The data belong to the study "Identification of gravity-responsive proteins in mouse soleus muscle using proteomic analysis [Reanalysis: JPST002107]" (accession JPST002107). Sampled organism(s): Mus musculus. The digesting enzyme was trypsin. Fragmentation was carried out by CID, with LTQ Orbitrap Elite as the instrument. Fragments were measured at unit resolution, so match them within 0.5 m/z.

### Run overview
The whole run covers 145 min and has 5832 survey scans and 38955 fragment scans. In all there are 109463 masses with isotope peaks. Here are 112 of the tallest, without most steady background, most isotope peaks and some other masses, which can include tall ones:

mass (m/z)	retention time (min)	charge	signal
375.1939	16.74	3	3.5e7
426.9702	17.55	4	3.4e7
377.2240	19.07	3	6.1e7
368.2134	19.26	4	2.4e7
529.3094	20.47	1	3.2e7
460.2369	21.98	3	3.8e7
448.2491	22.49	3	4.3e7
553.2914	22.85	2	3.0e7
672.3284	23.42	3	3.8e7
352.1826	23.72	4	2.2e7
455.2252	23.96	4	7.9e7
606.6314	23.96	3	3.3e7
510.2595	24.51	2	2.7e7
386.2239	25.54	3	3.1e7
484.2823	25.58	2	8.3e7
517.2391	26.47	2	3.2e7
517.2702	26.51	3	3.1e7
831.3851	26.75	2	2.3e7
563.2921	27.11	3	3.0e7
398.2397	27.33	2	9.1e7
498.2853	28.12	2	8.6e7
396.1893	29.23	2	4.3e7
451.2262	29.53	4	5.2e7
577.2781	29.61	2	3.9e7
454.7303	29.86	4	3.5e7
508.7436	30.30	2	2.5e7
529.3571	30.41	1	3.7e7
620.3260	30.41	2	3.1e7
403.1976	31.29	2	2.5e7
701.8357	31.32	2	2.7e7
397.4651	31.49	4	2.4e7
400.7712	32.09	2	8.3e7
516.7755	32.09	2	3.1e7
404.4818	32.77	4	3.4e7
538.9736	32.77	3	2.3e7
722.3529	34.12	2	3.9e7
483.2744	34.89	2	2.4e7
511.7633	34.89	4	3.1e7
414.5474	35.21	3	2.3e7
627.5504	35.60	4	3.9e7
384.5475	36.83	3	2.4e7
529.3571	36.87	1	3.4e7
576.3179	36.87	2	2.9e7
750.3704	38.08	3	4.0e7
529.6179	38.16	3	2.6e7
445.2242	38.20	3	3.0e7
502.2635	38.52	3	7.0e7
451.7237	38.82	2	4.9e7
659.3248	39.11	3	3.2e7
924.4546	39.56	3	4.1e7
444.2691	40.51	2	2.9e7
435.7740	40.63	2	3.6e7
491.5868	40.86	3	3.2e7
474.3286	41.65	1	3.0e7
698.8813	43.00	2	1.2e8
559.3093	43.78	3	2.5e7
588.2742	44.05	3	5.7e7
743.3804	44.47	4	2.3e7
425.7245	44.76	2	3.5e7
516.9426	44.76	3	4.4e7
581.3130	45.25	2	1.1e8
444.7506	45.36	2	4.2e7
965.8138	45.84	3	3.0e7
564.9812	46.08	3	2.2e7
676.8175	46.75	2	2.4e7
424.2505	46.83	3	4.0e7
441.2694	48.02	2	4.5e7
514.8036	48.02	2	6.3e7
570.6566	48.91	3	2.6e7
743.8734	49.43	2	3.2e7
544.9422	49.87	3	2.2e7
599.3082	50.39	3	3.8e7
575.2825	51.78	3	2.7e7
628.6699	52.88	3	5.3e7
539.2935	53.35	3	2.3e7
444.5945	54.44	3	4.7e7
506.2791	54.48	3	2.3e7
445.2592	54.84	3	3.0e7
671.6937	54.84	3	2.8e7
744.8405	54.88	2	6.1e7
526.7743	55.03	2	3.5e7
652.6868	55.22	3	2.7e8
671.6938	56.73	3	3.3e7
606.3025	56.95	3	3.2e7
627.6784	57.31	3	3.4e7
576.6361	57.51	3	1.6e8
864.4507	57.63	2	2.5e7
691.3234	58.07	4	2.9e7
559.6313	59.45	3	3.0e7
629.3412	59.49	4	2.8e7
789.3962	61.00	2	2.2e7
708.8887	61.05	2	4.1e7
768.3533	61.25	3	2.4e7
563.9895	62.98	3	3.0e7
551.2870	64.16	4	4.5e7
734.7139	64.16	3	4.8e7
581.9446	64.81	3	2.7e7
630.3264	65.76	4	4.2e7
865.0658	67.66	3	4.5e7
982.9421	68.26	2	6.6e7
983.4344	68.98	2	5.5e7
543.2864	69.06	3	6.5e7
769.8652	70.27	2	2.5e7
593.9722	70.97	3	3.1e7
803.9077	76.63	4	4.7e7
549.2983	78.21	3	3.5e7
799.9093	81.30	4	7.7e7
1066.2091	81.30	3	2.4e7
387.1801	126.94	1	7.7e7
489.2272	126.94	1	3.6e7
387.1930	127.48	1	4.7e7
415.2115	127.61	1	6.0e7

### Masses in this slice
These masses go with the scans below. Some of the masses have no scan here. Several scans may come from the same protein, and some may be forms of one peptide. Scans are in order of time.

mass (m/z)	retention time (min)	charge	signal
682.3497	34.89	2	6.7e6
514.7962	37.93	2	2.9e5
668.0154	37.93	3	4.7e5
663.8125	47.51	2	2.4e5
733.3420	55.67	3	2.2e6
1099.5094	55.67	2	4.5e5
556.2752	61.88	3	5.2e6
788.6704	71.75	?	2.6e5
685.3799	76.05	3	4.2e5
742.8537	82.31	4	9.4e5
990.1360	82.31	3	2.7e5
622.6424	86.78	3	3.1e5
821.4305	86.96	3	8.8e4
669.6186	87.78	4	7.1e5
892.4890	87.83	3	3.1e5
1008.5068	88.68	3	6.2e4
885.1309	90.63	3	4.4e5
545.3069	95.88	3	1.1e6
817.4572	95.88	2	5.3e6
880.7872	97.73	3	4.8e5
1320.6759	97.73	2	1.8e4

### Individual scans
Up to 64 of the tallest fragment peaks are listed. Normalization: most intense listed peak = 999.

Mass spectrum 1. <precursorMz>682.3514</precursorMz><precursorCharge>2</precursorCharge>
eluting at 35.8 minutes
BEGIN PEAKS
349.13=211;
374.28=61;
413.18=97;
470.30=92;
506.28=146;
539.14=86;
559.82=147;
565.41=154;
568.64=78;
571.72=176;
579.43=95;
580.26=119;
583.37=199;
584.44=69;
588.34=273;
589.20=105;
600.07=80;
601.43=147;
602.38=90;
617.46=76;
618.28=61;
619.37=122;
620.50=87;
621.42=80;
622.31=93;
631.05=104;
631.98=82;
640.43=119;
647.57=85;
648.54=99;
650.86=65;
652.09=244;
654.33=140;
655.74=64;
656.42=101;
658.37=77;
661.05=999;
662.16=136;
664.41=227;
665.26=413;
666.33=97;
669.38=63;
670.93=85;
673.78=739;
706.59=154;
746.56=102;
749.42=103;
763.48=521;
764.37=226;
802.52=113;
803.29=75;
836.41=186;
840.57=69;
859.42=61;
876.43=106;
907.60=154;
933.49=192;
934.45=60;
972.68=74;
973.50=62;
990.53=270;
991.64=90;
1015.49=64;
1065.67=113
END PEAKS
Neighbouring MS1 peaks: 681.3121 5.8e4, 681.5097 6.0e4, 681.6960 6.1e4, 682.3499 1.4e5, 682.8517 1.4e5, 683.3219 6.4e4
Annotation: y3 349.13; b5 374.28; b6-18 413.18; b7-18 470.30; y4 506.28; y12^2 559.82; b8-18 583.37; b8-18 iso1 584.44; y13^2 588.34; b8 or y5-18 601.43; y5 619.37; b9 658.37; p-18^2 673.78; y7 763.48; y7 iso1 764.37; b11-18 840.57; y8-17 859.42; y8 876.43; y9 933.49; y9 iso1 934.45; y10-18 972.68; y10 990.53; y10 iso1 991.64; b12 1015.49
Shortlist:
- TSGGAGGLGSLR(+0.98)SSR	fairly high, 90%

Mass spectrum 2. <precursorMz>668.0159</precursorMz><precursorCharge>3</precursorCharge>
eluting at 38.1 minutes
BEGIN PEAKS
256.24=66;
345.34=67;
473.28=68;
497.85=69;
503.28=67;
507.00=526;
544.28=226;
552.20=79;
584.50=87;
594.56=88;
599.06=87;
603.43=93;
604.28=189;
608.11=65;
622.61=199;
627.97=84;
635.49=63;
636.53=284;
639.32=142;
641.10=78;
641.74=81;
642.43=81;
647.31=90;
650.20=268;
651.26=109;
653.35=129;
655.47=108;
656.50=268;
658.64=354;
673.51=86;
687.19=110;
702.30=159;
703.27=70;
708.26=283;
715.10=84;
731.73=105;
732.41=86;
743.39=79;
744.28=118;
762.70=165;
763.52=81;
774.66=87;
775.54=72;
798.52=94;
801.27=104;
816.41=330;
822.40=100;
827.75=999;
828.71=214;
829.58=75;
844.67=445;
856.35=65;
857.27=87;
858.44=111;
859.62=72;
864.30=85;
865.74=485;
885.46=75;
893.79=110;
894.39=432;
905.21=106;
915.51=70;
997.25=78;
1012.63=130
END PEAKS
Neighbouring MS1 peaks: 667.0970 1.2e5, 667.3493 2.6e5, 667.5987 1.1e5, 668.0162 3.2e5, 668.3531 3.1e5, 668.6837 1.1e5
Annotation: y11^2 636.53; y17^3 639.32; y12^2 687.19; y6 702.30; y6 iso1 703.27; b13^2 708.26; y13^2 743.39; y14^2 801.27; b15^2 822.40; y15^2 844.67; y16^2 894.39
Shortlist:
- SKVSDLTQAANK(+57.02)NNDALR	low, 50%
- SKVSD(+57.02)LTQAANKNNDALR	very low, 10%
- SK(+57.02)VSDLTQAANKNNDALR	very low, 10%
Positional isomers that this scan does not fully resolve.

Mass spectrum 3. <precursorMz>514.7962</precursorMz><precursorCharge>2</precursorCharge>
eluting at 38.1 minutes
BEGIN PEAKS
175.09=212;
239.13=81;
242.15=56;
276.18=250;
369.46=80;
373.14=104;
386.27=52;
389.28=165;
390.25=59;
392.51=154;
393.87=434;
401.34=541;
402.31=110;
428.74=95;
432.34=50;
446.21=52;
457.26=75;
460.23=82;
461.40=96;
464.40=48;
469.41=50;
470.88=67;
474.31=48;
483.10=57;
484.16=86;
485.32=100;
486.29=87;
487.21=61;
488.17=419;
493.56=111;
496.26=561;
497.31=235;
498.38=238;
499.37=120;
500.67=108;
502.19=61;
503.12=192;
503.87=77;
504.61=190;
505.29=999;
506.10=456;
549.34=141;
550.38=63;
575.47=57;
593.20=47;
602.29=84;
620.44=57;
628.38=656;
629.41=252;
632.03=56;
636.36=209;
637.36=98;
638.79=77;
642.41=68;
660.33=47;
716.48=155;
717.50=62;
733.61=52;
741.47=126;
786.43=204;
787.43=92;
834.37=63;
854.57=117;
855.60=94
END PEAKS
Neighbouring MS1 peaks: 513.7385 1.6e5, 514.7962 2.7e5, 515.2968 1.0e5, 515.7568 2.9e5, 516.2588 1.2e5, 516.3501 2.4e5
Annotation: no ion series assigned
Shortlist: unassigned

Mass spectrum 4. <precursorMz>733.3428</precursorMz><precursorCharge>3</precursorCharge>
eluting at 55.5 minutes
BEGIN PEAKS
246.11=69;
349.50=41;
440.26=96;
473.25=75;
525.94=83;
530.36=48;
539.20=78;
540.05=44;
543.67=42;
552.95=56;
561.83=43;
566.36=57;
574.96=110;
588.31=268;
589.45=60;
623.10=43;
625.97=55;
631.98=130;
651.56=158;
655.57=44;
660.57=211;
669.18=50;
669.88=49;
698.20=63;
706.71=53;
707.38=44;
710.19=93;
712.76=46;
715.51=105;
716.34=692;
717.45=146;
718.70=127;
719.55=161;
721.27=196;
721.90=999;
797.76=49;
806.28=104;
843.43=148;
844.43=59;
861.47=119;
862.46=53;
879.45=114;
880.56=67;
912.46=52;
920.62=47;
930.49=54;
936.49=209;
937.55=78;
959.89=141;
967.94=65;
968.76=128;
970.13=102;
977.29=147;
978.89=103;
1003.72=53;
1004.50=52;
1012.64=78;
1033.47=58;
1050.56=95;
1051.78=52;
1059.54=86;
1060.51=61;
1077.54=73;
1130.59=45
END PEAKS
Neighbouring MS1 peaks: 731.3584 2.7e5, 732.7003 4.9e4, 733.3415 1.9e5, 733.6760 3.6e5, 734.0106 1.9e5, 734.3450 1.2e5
Annotation: y2 246.11; y7^2 440.26; y4 473.25; y9^2 525.94; b9^2 539.20; b10^2 574.96; y5 588.31; y5 iso1 589.45; y11^2 625.97; b11^2 631.98; b12-18^2 651.56; b12^2 or y12-18^2 660.57; y6 716.34; y6 iso1 717.45; b14^2 806.28; b7-18 843.43; b7 861.47; y7 879.45; y7 iso1 880.56; b8-18 930.49; y8 936.49; y8 iso1 937.55; b17^2 977.29; y17^2 978.89; b18^2 1012.64; y9-17 1033.47; y9 1050.56; b9-18 1059.54; b9 1077.54
Shortlist:
- ELEDRFASEANGYQDNIAR	high, 99%

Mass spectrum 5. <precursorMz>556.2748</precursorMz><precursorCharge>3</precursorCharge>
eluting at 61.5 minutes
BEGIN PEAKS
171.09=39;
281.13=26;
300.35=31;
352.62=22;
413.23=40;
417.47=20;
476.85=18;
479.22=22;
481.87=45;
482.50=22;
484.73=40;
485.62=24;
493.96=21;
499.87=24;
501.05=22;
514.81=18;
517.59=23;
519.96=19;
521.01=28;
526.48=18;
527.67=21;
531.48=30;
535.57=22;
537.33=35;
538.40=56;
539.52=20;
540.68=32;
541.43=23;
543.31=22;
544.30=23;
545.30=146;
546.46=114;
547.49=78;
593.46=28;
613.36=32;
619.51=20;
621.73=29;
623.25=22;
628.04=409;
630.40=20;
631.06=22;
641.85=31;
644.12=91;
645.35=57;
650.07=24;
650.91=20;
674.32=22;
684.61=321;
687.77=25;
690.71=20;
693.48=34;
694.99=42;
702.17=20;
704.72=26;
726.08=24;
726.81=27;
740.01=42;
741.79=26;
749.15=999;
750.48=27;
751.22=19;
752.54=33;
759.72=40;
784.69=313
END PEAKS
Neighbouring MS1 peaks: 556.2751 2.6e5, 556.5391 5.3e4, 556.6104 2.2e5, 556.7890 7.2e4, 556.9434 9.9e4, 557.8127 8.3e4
Annotation: b2 171.09; b4 413.23; y9^2 628.04; y10^2 684.61; y11^2 749.15; y12^2 784.69
Shortlist:
- VAELYEEEMRELR	high, 99%

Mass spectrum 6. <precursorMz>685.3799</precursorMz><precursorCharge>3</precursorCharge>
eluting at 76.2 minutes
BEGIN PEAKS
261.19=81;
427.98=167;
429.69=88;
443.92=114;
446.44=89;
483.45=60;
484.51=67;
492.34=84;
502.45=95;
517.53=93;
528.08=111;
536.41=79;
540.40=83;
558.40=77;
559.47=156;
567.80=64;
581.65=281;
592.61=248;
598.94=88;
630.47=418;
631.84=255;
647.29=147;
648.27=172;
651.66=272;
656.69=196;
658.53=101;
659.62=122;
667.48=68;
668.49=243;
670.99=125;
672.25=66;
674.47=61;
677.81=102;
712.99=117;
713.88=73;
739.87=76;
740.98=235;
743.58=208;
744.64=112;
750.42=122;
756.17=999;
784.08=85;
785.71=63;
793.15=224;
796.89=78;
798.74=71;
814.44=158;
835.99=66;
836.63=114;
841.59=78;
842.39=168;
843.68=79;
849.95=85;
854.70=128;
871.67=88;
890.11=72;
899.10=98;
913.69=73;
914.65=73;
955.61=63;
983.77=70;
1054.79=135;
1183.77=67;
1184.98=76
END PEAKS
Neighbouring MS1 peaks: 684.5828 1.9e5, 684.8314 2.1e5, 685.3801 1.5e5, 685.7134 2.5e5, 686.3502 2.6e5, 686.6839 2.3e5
Annotation: y3 261.19; b7^2 427.98; y4 446.44; y10^2 536.41; y5 559.47; b15^3 598.94; y6 630.47; y17^3 or b11-18^2 647.29; b11^2 656.69; y12^2 658.53; b12^2 712.99; y7 743.58; y7 iso1 744.64; y14-18^2 784.08; y14^2 793.15; b7-18 836.63; y15^2 849.95; b7 or y8-17 854.70; y8 871.67; y16^2 913.69; a8 955.61
Shortlist:
- DLQLRLDEAEQLALK(+57.02)GGK	medium, 70%

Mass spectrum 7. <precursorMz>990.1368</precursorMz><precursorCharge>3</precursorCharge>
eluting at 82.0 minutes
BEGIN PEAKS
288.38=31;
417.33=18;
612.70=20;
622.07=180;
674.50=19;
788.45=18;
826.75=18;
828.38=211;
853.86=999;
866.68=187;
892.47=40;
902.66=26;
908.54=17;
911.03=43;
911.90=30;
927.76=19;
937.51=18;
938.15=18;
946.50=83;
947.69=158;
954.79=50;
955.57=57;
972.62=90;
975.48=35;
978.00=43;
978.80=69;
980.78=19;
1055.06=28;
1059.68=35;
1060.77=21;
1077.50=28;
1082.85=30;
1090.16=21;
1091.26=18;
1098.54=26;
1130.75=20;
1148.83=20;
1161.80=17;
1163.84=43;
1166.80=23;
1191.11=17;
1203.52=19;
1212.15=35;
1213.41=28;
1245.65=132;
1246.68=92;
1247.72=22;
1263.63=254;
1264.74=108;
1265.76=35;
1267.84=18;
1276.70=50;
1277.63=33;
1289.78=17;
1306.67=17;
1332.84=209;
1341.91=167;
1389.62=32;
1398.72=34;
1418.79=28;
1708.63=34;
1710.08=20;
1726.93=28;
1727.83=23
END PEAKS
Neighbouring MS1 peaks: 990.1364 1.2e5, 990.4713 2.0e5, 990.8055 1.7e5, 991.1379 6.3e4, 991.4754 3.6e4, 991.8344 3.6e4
Annotation: y2 288.38; y10^2 622.07; y6 788.45; y21^3 828.38; y14^2 853.86; y22^3 866.68; y15^2 911.03; y16^2 946.50; b9 1077.50; y19^2 1090.16; y20^2 1163.84; b21^2 1212.15; b11-18 1245.65; b11-18 iso1 1246.68; b11 1263.63; b11 iso1 1264.74; b22^2 1276.70; b15-18 1708.63; b15 1726.93; b15 iso1 1727.83
Shortlist:
- ELEDRFASEAN(+0.98)GYQDNIARLEEEIR	fairly high, 85%

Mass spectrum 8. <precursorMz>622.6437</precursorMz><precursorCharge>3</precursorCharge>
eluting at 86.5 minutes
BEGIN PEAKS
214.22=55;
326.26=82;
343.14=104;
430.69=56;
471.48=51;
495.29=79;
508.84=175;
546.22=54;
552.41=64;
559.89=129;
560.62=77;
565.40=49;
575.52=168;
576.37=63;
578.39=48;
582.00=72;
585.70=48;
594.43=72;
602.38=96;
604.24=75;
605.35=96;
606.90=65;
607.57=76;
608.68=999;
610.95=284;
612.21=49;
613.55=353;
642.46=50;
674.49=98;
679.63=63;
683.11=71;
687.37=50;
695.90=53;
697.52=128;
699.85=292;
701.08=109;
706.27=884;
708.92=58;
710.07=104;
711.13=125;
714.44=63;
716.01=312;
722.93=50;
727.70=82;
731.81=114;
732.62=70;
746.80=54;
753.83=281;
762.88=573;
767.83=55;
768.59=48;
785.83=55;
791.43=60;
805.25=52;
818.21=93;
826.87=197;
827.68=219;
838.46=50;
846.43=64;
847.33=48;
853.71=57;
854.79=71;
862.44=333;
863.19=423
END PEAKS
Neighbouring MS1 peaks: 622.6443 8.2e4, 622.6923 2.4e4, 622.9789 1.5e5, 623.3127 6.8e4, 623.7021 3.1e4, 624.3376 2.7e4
Annotation: b2 214.22; b3 343.14; y11^3 508.84; y8^2 559.89; y13^3 575.52; y10^2 706.27; y11^2 762.88; y12^2 826.87; b13^2 846.43; y13^2 862.44
Shortlist:
- (+43.01)-VAELYEEEMRELRR	medium, 80%

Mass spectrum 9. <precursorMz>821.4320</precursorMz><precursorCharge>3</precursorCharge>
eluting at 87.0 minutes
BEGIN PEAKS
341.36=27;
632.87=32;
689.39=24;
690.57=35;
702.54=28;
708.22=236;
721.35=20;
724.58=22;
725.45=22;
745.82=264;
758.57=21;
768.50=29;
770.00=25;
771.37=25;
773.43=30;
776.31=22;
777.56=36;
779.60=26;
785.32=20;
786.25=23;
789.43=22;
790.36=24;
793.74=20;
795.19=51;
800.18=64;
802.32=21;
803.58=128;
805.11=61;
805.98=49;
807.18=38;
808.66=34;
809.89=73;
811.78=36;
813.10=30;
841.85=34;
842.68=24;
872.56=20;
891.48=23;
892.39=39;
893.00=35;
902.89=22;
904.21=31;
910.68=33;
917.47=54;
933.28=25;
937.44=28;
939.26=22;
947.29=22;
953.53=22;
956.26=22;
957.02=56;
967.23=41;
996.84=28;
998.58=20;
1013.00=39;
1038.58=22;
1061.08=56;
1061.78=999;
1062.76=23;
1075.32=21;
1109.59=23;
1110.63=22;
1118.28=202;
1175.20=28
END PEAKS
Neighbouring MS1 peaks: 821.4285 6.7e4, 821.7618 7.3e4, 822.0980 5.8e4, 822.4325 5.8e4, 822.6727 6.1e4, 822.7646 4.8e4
Annotation: b3 341.36; y11^2 689.39; y18^3 708.22; y19^3 745.82; y13^2 768.50; y18^2 1061.78; y19^2 1118.28; y20^2 1175.20
Shortlist:
- INLPIQTFSALNFRETSPEQ(+0.98)R	low, 45%
- INLPIQTFSALN(+0.98)FRETSPEQR	very low, 30%
Positional isomers that this scan does not fully resolve.

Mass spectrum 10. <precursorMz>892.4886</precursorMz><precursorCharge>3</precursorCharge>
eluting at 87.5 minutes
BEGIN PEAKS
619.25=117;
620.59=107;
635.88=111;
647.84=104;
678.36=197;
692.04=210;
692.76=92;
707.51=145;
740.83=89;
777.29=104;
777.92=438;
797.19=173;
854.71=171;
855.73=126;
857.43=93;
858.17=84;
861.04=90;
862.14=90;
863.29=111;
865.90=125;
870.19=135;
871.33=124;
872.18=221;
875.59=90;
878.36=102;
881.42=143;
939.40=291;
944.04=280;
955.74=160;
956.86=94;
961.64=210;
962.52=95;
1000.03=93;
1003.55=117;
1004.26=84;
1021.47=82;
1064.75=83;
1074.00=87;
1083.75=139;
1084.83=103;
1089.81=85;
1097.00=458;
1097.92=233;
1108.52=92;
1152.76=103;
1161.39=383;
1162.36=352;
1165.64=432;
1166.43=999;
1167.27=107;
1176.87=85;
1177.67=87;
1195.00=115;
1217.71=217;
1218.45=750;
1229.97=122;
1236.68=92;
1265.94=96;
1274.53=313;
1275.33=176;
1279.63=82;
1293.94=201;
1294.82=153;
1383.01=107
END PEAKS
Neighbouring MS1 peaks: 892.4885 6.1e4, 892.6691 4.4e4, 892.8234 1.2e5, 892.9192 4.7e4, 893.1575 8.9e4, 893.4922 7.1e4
Annotation: y5 620.59; y11^2 647.84; b12^2 692.04; y6 707.51; b13^2 740.83; b14^2 797.19; y7 854.71; y16^2 939.40; y8 955.74; y8 iso1 956.86; y9 1083.75; y9 iso1 1084.83; y19^2 1097.00; y20^2 1161.39; y22^2 1274.53; y11 1293.94; y11 iso1 1294.82; b12 1383.01
Shortlist:
- KLLEGEESRINLPIQTFSALNFR	high, 99%

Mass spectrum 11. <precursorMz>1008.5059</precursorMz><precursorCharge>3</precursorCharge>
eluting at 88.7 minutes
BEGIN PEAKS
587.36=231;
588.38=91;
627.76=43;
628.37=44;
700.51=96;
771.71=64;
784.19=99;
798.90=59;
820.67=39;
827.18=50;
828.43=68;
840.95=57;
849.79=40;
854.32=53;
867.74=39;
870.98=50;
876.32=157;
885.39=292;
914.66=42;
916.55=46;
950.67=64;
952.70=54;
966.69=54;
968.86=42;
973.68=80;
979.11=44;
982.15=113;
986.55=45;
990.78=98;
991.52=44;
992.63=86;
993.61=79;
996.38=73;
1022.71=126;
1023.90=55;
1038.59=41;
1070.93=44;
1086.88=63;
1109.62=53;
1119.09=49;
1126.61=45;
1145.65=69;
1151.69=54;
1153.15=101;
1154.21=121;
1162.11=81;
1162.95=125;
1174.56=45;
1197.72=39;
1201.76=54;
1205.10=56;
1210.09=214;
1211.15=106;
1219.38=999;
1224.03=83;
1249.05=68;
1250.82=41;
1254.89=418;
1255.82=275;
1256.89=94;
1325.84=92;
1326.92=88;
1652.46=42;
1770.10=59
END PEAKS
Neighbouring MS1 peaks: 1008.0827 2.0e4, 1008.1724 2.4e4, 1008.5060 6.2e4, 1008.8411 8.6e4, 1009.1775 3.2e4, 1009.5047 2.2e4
Annotation: y5 587.36; y5 iso1 588.38; y6 700.51; y7 771.71; b15^2 784.19; b17^2 885.39; b10 1038.59; b11 1151.69; b23^2 1162.95; b24-18^2 1210.09; b24^2 1219.38; b12 1250.82; y12 1254.89; y12 iso1 1255.82; y13 1325.84; y13 iso1 1326.92
Shortlist:
- NADLHSGTELIVDN(+0.98)SMAPASDLALPLETK	low, 50%
- NADLHSGTELIVDNSMAPASDLALPLETK at M+1	very low, 35%
The 1 Da shift has two readings: isotope or deamidation.

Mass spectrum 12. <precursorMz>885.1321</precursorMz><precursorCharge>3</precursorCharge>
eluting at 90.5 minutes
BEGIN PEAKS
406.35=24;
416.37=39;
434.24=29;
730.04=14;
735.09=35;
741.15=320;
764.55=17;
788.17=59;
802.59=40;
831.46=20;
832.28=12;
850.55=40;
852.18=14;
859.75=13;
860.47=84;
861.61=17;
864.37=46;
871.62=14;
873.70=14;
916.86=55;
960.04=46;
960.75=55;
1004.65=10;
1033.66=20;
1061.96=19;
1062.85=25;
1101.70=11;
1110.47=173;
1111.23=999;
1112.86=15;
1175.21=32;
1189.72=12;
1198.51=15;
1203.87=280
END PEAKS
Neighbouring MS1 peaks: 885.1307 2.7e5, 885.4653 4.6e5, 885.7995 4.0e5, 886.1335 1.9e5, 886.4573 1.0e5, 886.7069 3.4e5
Annotation: y22^3 741.15; y15^2 788.17; y25^3 802.59; y16^2 831.46; y18^2 916.86; y19^2 960.04; y20^2 1033.66; y22^2 1110.47; b25^2 1203.87
Shortlist:
- TFGGAPGFSLGSPLSSPVFPR(+14.02)AGFGTK	very low, 30%

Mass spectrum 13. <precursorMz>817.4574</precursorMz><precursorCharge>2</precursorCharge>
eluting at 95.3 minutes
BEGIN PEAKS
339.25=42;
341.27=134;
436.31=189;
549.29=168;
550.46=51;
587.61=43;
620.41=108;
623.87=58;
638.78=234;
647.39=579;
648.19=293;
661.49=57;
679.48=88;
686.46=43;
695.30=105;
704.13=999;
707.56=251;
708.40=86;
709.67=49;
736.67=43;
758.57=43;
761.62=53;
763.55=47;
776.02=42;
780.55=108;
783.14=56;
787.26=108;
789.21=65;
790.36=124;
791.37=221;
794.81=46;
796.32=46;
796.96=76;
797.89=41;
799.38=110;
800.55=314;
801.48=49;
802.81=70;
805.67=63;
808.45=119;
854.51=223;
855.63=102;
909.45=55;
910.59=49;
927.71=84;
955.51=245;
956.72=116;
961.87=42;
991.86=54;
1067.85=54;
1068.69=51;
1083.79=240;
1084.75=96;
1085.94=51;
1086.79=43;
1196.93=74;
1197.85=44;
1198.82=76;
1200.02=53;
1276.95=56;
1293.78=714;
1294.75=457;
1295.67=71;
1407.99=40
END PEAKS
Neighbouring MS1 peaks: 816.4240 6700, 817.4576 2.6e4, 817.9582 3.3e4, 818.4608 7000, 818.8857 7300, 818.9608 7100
Relative to scan 10, the neutral mass is about 1041.54 Da lighter. Shared peaks include scan 10's y5, y6, y7, y8, y9, y11 and y11^2. Shifted by that mass: that scan's b12 to 341.27 (b3 here).
Annotation: b3 341.27; y3 436.31; y4 549.29; y4 iso1 550.46; y5 620.41; y11^2 647.39; b6-18 661.49; b6 679.48; y12^2 704.13; y6 707.56; y6 iso1 708.40; b7-17 763.55; b7 780.55; p-18^2 808.45; y7 854.51; y7 iso1 855.63; b8 927.71; y8 955.51; y9 1083.79; y9 iso1 1084.75; b11 1198.82; y11 1293.78; y11 iso1 1294.75
Shortlist:
- INLPIQTFSALNFR	high, 99%

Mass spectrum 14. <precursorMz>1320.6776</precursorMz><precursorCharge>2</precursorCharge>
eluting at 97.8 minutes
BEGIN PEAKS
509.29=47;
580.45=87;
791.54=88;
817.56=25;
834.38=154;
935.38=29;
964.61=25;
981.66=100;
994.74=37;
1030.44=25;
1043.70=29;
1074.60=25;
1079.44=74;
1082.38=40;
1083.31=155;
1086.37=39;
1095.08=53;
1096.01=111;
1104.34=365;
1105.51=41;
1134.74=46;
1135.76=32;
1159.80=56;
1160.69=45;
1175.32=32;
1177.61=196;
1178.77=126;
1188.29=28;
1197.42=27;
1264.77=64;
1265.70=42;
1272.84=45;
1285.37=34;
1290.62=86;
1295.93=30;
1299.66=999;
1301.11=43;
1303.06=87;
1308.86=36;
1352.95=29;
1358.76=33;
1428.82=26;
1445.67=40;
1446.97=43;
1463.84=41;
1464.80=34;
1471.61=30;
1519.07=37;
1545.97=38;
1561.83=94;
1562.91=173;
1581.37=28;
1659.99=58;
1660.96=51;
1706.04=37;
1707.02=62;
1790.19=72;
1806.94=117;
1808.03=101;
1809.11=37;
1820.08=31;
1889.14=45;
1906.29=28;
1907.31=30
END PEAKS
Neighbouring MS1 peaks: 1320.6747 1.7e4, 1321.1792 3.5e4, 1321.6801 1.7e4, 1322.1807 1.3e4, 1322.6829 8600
Annotation: y5 509.29; y6 580.45; y8-17 817.56; y8 834.38; b10 935.38; y9 981.66; b12 1079.44; y22^2 1104.34; y11 1177.61; y11 iso1 1178.77; y12 1264.77; y12 iso1 1265.70; b15-18 1358.76; b16-18 1445.67; b16 1463.84; y15 1561.83; b18 1659.99; b18 iso1 1660.96; y17 1706.04; b19 1806.94; b19 iso1 1808.03; y19-17 1889.14
Shortlist:
- TFGGAPGFSLGSPLSSPVFPR(+0.98)AGFGTK	fairly high, 85%

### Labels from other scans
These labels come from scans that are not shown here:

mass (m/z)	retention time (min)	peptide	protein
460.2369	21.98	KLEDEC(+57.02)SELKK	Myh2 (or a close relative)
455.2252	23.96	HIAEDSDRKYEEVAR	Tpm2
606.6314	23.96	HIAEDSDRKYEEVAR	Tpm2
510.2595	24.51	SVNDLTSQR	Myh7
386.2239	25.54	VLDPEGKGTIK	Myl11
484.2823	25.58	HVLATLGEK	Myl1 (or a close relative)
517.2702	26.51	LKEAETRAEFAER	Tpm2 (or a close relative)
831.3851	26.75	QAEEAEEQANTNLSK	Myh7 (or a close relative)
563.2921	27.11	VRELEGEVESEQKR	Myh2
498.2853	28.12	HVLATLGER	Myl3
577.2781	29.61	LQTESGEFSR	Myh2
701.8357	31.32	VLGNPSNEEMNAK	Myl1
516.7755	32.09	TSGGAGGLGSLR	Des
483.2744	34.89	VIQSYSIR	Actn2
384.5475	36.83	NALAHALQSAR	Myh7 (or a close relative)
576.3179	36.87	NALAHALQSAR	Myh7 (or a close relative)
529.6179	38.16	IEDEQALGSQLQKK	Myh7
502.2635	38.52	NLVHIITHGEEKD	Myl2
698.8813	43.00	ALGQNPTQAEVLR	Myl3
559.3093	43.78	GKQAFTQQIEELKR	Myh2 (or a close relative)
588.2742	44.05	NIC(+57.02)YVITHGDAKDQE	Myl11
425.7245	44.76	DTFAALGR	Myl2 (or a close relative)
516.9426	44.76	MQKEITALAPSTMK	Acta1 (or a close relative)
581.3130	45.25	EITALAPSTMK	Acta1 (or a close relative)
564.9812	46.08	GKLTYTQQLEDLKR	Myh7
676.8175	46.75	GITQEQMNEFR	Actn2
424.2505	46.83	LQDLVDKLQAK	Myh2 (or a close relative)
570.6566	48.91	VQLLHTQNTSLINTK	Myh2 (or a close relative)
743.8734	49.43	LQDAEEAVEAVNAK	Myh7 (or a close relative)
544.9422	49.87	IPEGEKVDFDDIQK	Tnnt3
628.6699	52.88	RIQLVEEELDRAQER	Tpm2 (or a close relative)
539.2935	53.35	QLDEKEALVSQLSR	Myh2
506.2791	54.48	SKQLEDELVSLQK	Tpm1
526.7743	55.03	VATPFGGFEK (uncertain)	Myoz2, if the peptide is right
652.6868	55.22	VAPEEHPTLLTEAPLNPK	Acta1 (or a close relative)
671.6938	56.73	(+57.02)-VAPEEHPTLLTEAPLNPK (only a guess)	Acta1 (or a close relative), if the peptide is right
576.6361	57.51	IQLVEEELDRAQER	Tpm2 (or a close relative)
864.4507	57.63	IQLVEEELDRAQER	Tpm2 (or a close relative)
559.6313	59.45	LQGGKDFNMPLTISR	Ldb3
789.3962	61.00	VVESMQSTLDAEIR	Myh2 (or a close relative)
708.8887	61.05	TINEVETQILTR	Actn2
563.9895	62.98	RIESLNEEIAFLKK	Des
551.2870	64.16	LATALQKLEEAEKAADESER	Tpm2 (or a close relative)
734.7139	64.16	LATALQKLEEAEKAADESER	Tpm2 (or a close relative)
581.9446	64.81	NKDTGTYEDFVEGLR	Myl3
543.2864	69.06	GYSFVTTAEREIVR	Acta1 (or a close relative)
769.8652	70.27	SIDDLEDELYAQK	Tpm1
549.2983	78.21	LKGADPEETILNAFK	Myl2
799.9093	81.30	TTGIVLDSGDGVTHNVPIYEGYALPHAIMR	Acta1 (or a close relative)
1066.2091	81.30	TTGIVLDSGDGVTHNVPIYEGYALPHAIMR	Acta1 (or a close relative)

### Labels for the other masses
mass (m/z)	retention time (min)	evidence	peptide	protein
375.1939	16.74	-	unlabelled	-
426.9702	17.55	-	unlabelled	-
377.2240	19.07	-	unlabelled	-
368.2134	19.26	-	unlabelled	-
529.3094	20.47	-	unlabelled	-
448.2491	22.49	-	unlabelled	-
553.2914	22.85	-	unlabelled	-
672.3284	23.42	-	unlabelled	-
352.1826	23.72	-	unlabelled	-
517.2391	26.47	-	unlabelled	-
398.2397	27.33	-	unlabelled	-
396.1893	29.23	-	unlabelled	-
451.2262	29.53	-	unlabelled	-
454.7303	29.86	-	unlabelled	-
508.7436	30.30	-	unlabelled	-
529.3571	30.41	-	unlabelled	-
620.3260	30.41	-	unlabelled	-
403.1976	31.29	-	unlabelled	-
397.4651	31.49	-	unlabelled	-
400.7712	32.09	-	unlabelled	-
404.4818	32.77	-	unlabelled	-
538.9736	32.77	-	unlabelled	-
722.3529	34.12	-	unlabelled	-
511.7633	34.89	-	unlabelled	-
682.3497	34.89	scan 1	TSGGAGGLGSLR(+0.98)SSR	Des
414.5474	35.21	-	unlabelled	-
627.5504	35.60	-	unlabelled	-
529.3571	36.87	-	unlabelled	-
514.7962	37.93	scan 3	unlabelled	-
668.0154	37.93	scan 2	SKVSDLTQAANK(+57.02)NNDALR (only a guess)	Des, if the peptide is right
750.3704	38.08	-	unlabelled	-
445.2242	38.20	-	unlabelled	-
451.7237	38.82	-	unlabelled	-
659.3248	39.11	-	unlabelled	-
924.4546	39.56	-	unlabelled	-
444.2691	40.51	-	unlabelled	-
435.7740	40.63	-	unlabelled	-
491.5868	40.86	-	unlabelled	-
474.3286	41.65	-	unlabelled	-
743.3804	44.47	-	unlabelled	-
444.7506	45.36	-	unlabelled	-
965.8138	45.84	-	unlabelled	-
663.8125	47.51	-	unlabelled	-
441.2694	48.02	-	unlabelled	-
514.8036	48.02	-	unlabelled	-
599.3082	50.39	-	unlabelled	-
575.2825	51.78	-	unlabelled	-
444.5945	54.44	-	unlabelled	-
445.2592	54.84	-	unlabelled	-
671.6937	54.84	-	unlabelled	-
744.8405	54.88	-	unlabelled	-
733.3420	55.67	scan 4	ELEDRFASEANGYQDNIAR	Des
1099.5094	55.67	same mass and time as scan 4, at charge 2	ELEDRFASEANGYQDNIAR	Des
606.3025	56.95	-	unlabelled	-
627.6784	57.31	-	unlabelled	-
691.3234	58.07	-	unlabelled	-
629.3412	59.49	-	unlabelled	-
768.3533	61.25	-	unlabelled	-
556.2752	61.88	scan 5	VAELYEEEMRELR	Des
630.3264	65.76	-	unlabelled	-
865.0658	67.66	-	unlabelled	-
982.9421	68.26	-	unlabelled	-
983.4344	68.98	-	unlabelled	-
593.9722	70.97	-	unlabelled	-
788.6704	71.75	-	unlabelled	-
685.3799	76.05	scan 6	DLQLRLDEAEQLALK(+57.02)GGK (uncertain)	Myh2, if the peptide is right
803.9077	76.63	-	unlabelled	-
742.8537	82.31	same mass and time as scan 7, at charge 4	ELEDRFASEAN(+0.98)GYQDNIARLEEEIR	Des
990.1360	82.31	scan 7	ELEDRFASEAN(+0.98)GYQDNIARLEEEIR	Des
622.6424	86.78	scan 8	(+43.01)-VAELYEEEMRELRR (uncertain)	Des, if the peptide is right
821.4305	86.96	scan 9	INLPIQTFSALNFRETSPEQ(+0.98)R (only a guess)	Des, if the peptide is right
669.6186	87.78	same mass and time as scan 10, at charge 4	KLLEGEESRINLPIQTFSALNFR	Des
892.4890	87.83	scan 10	KLLEGEESRINLPIQTFSALNFR	Des
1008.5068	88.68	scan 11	NADLHSGTELIVDN(+0.98)SMAPASDLALPLETK (uncertain)	Map4
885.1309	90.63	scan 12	TFGGAPGFSLGSPLSSPVFPR(+14.02)AGFGTK (only a guess)	Des, if the peptide is right
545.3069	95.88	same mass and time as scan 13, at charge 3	INLPIQTFSALNFR	Des
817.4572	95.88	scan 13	INLPIQTFSALNFR	Des
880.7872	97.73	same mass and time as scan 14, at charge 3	TFGGAPGFSLGSPLSSPVFPR(+0.98)AGFGTK	Des
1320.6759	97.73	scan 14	TFGGAPGFSLGSPLSSPVFPR(+0.98)AGFGTK	Des
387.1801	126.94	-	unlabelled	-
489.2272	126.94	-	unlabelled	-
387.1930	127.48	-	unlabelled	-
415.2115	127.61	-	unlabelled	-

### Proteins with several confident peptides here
- Scans 1, 4, 5, 7, 10, 13 and 14: 7 peptides of Desmin (Des, P31001). These scans cover residues 17-43, 59-73, 150-162, 350-374 and 406-428 of its 469 residues. Scans 2, 8, 9 and 12 may belong here too.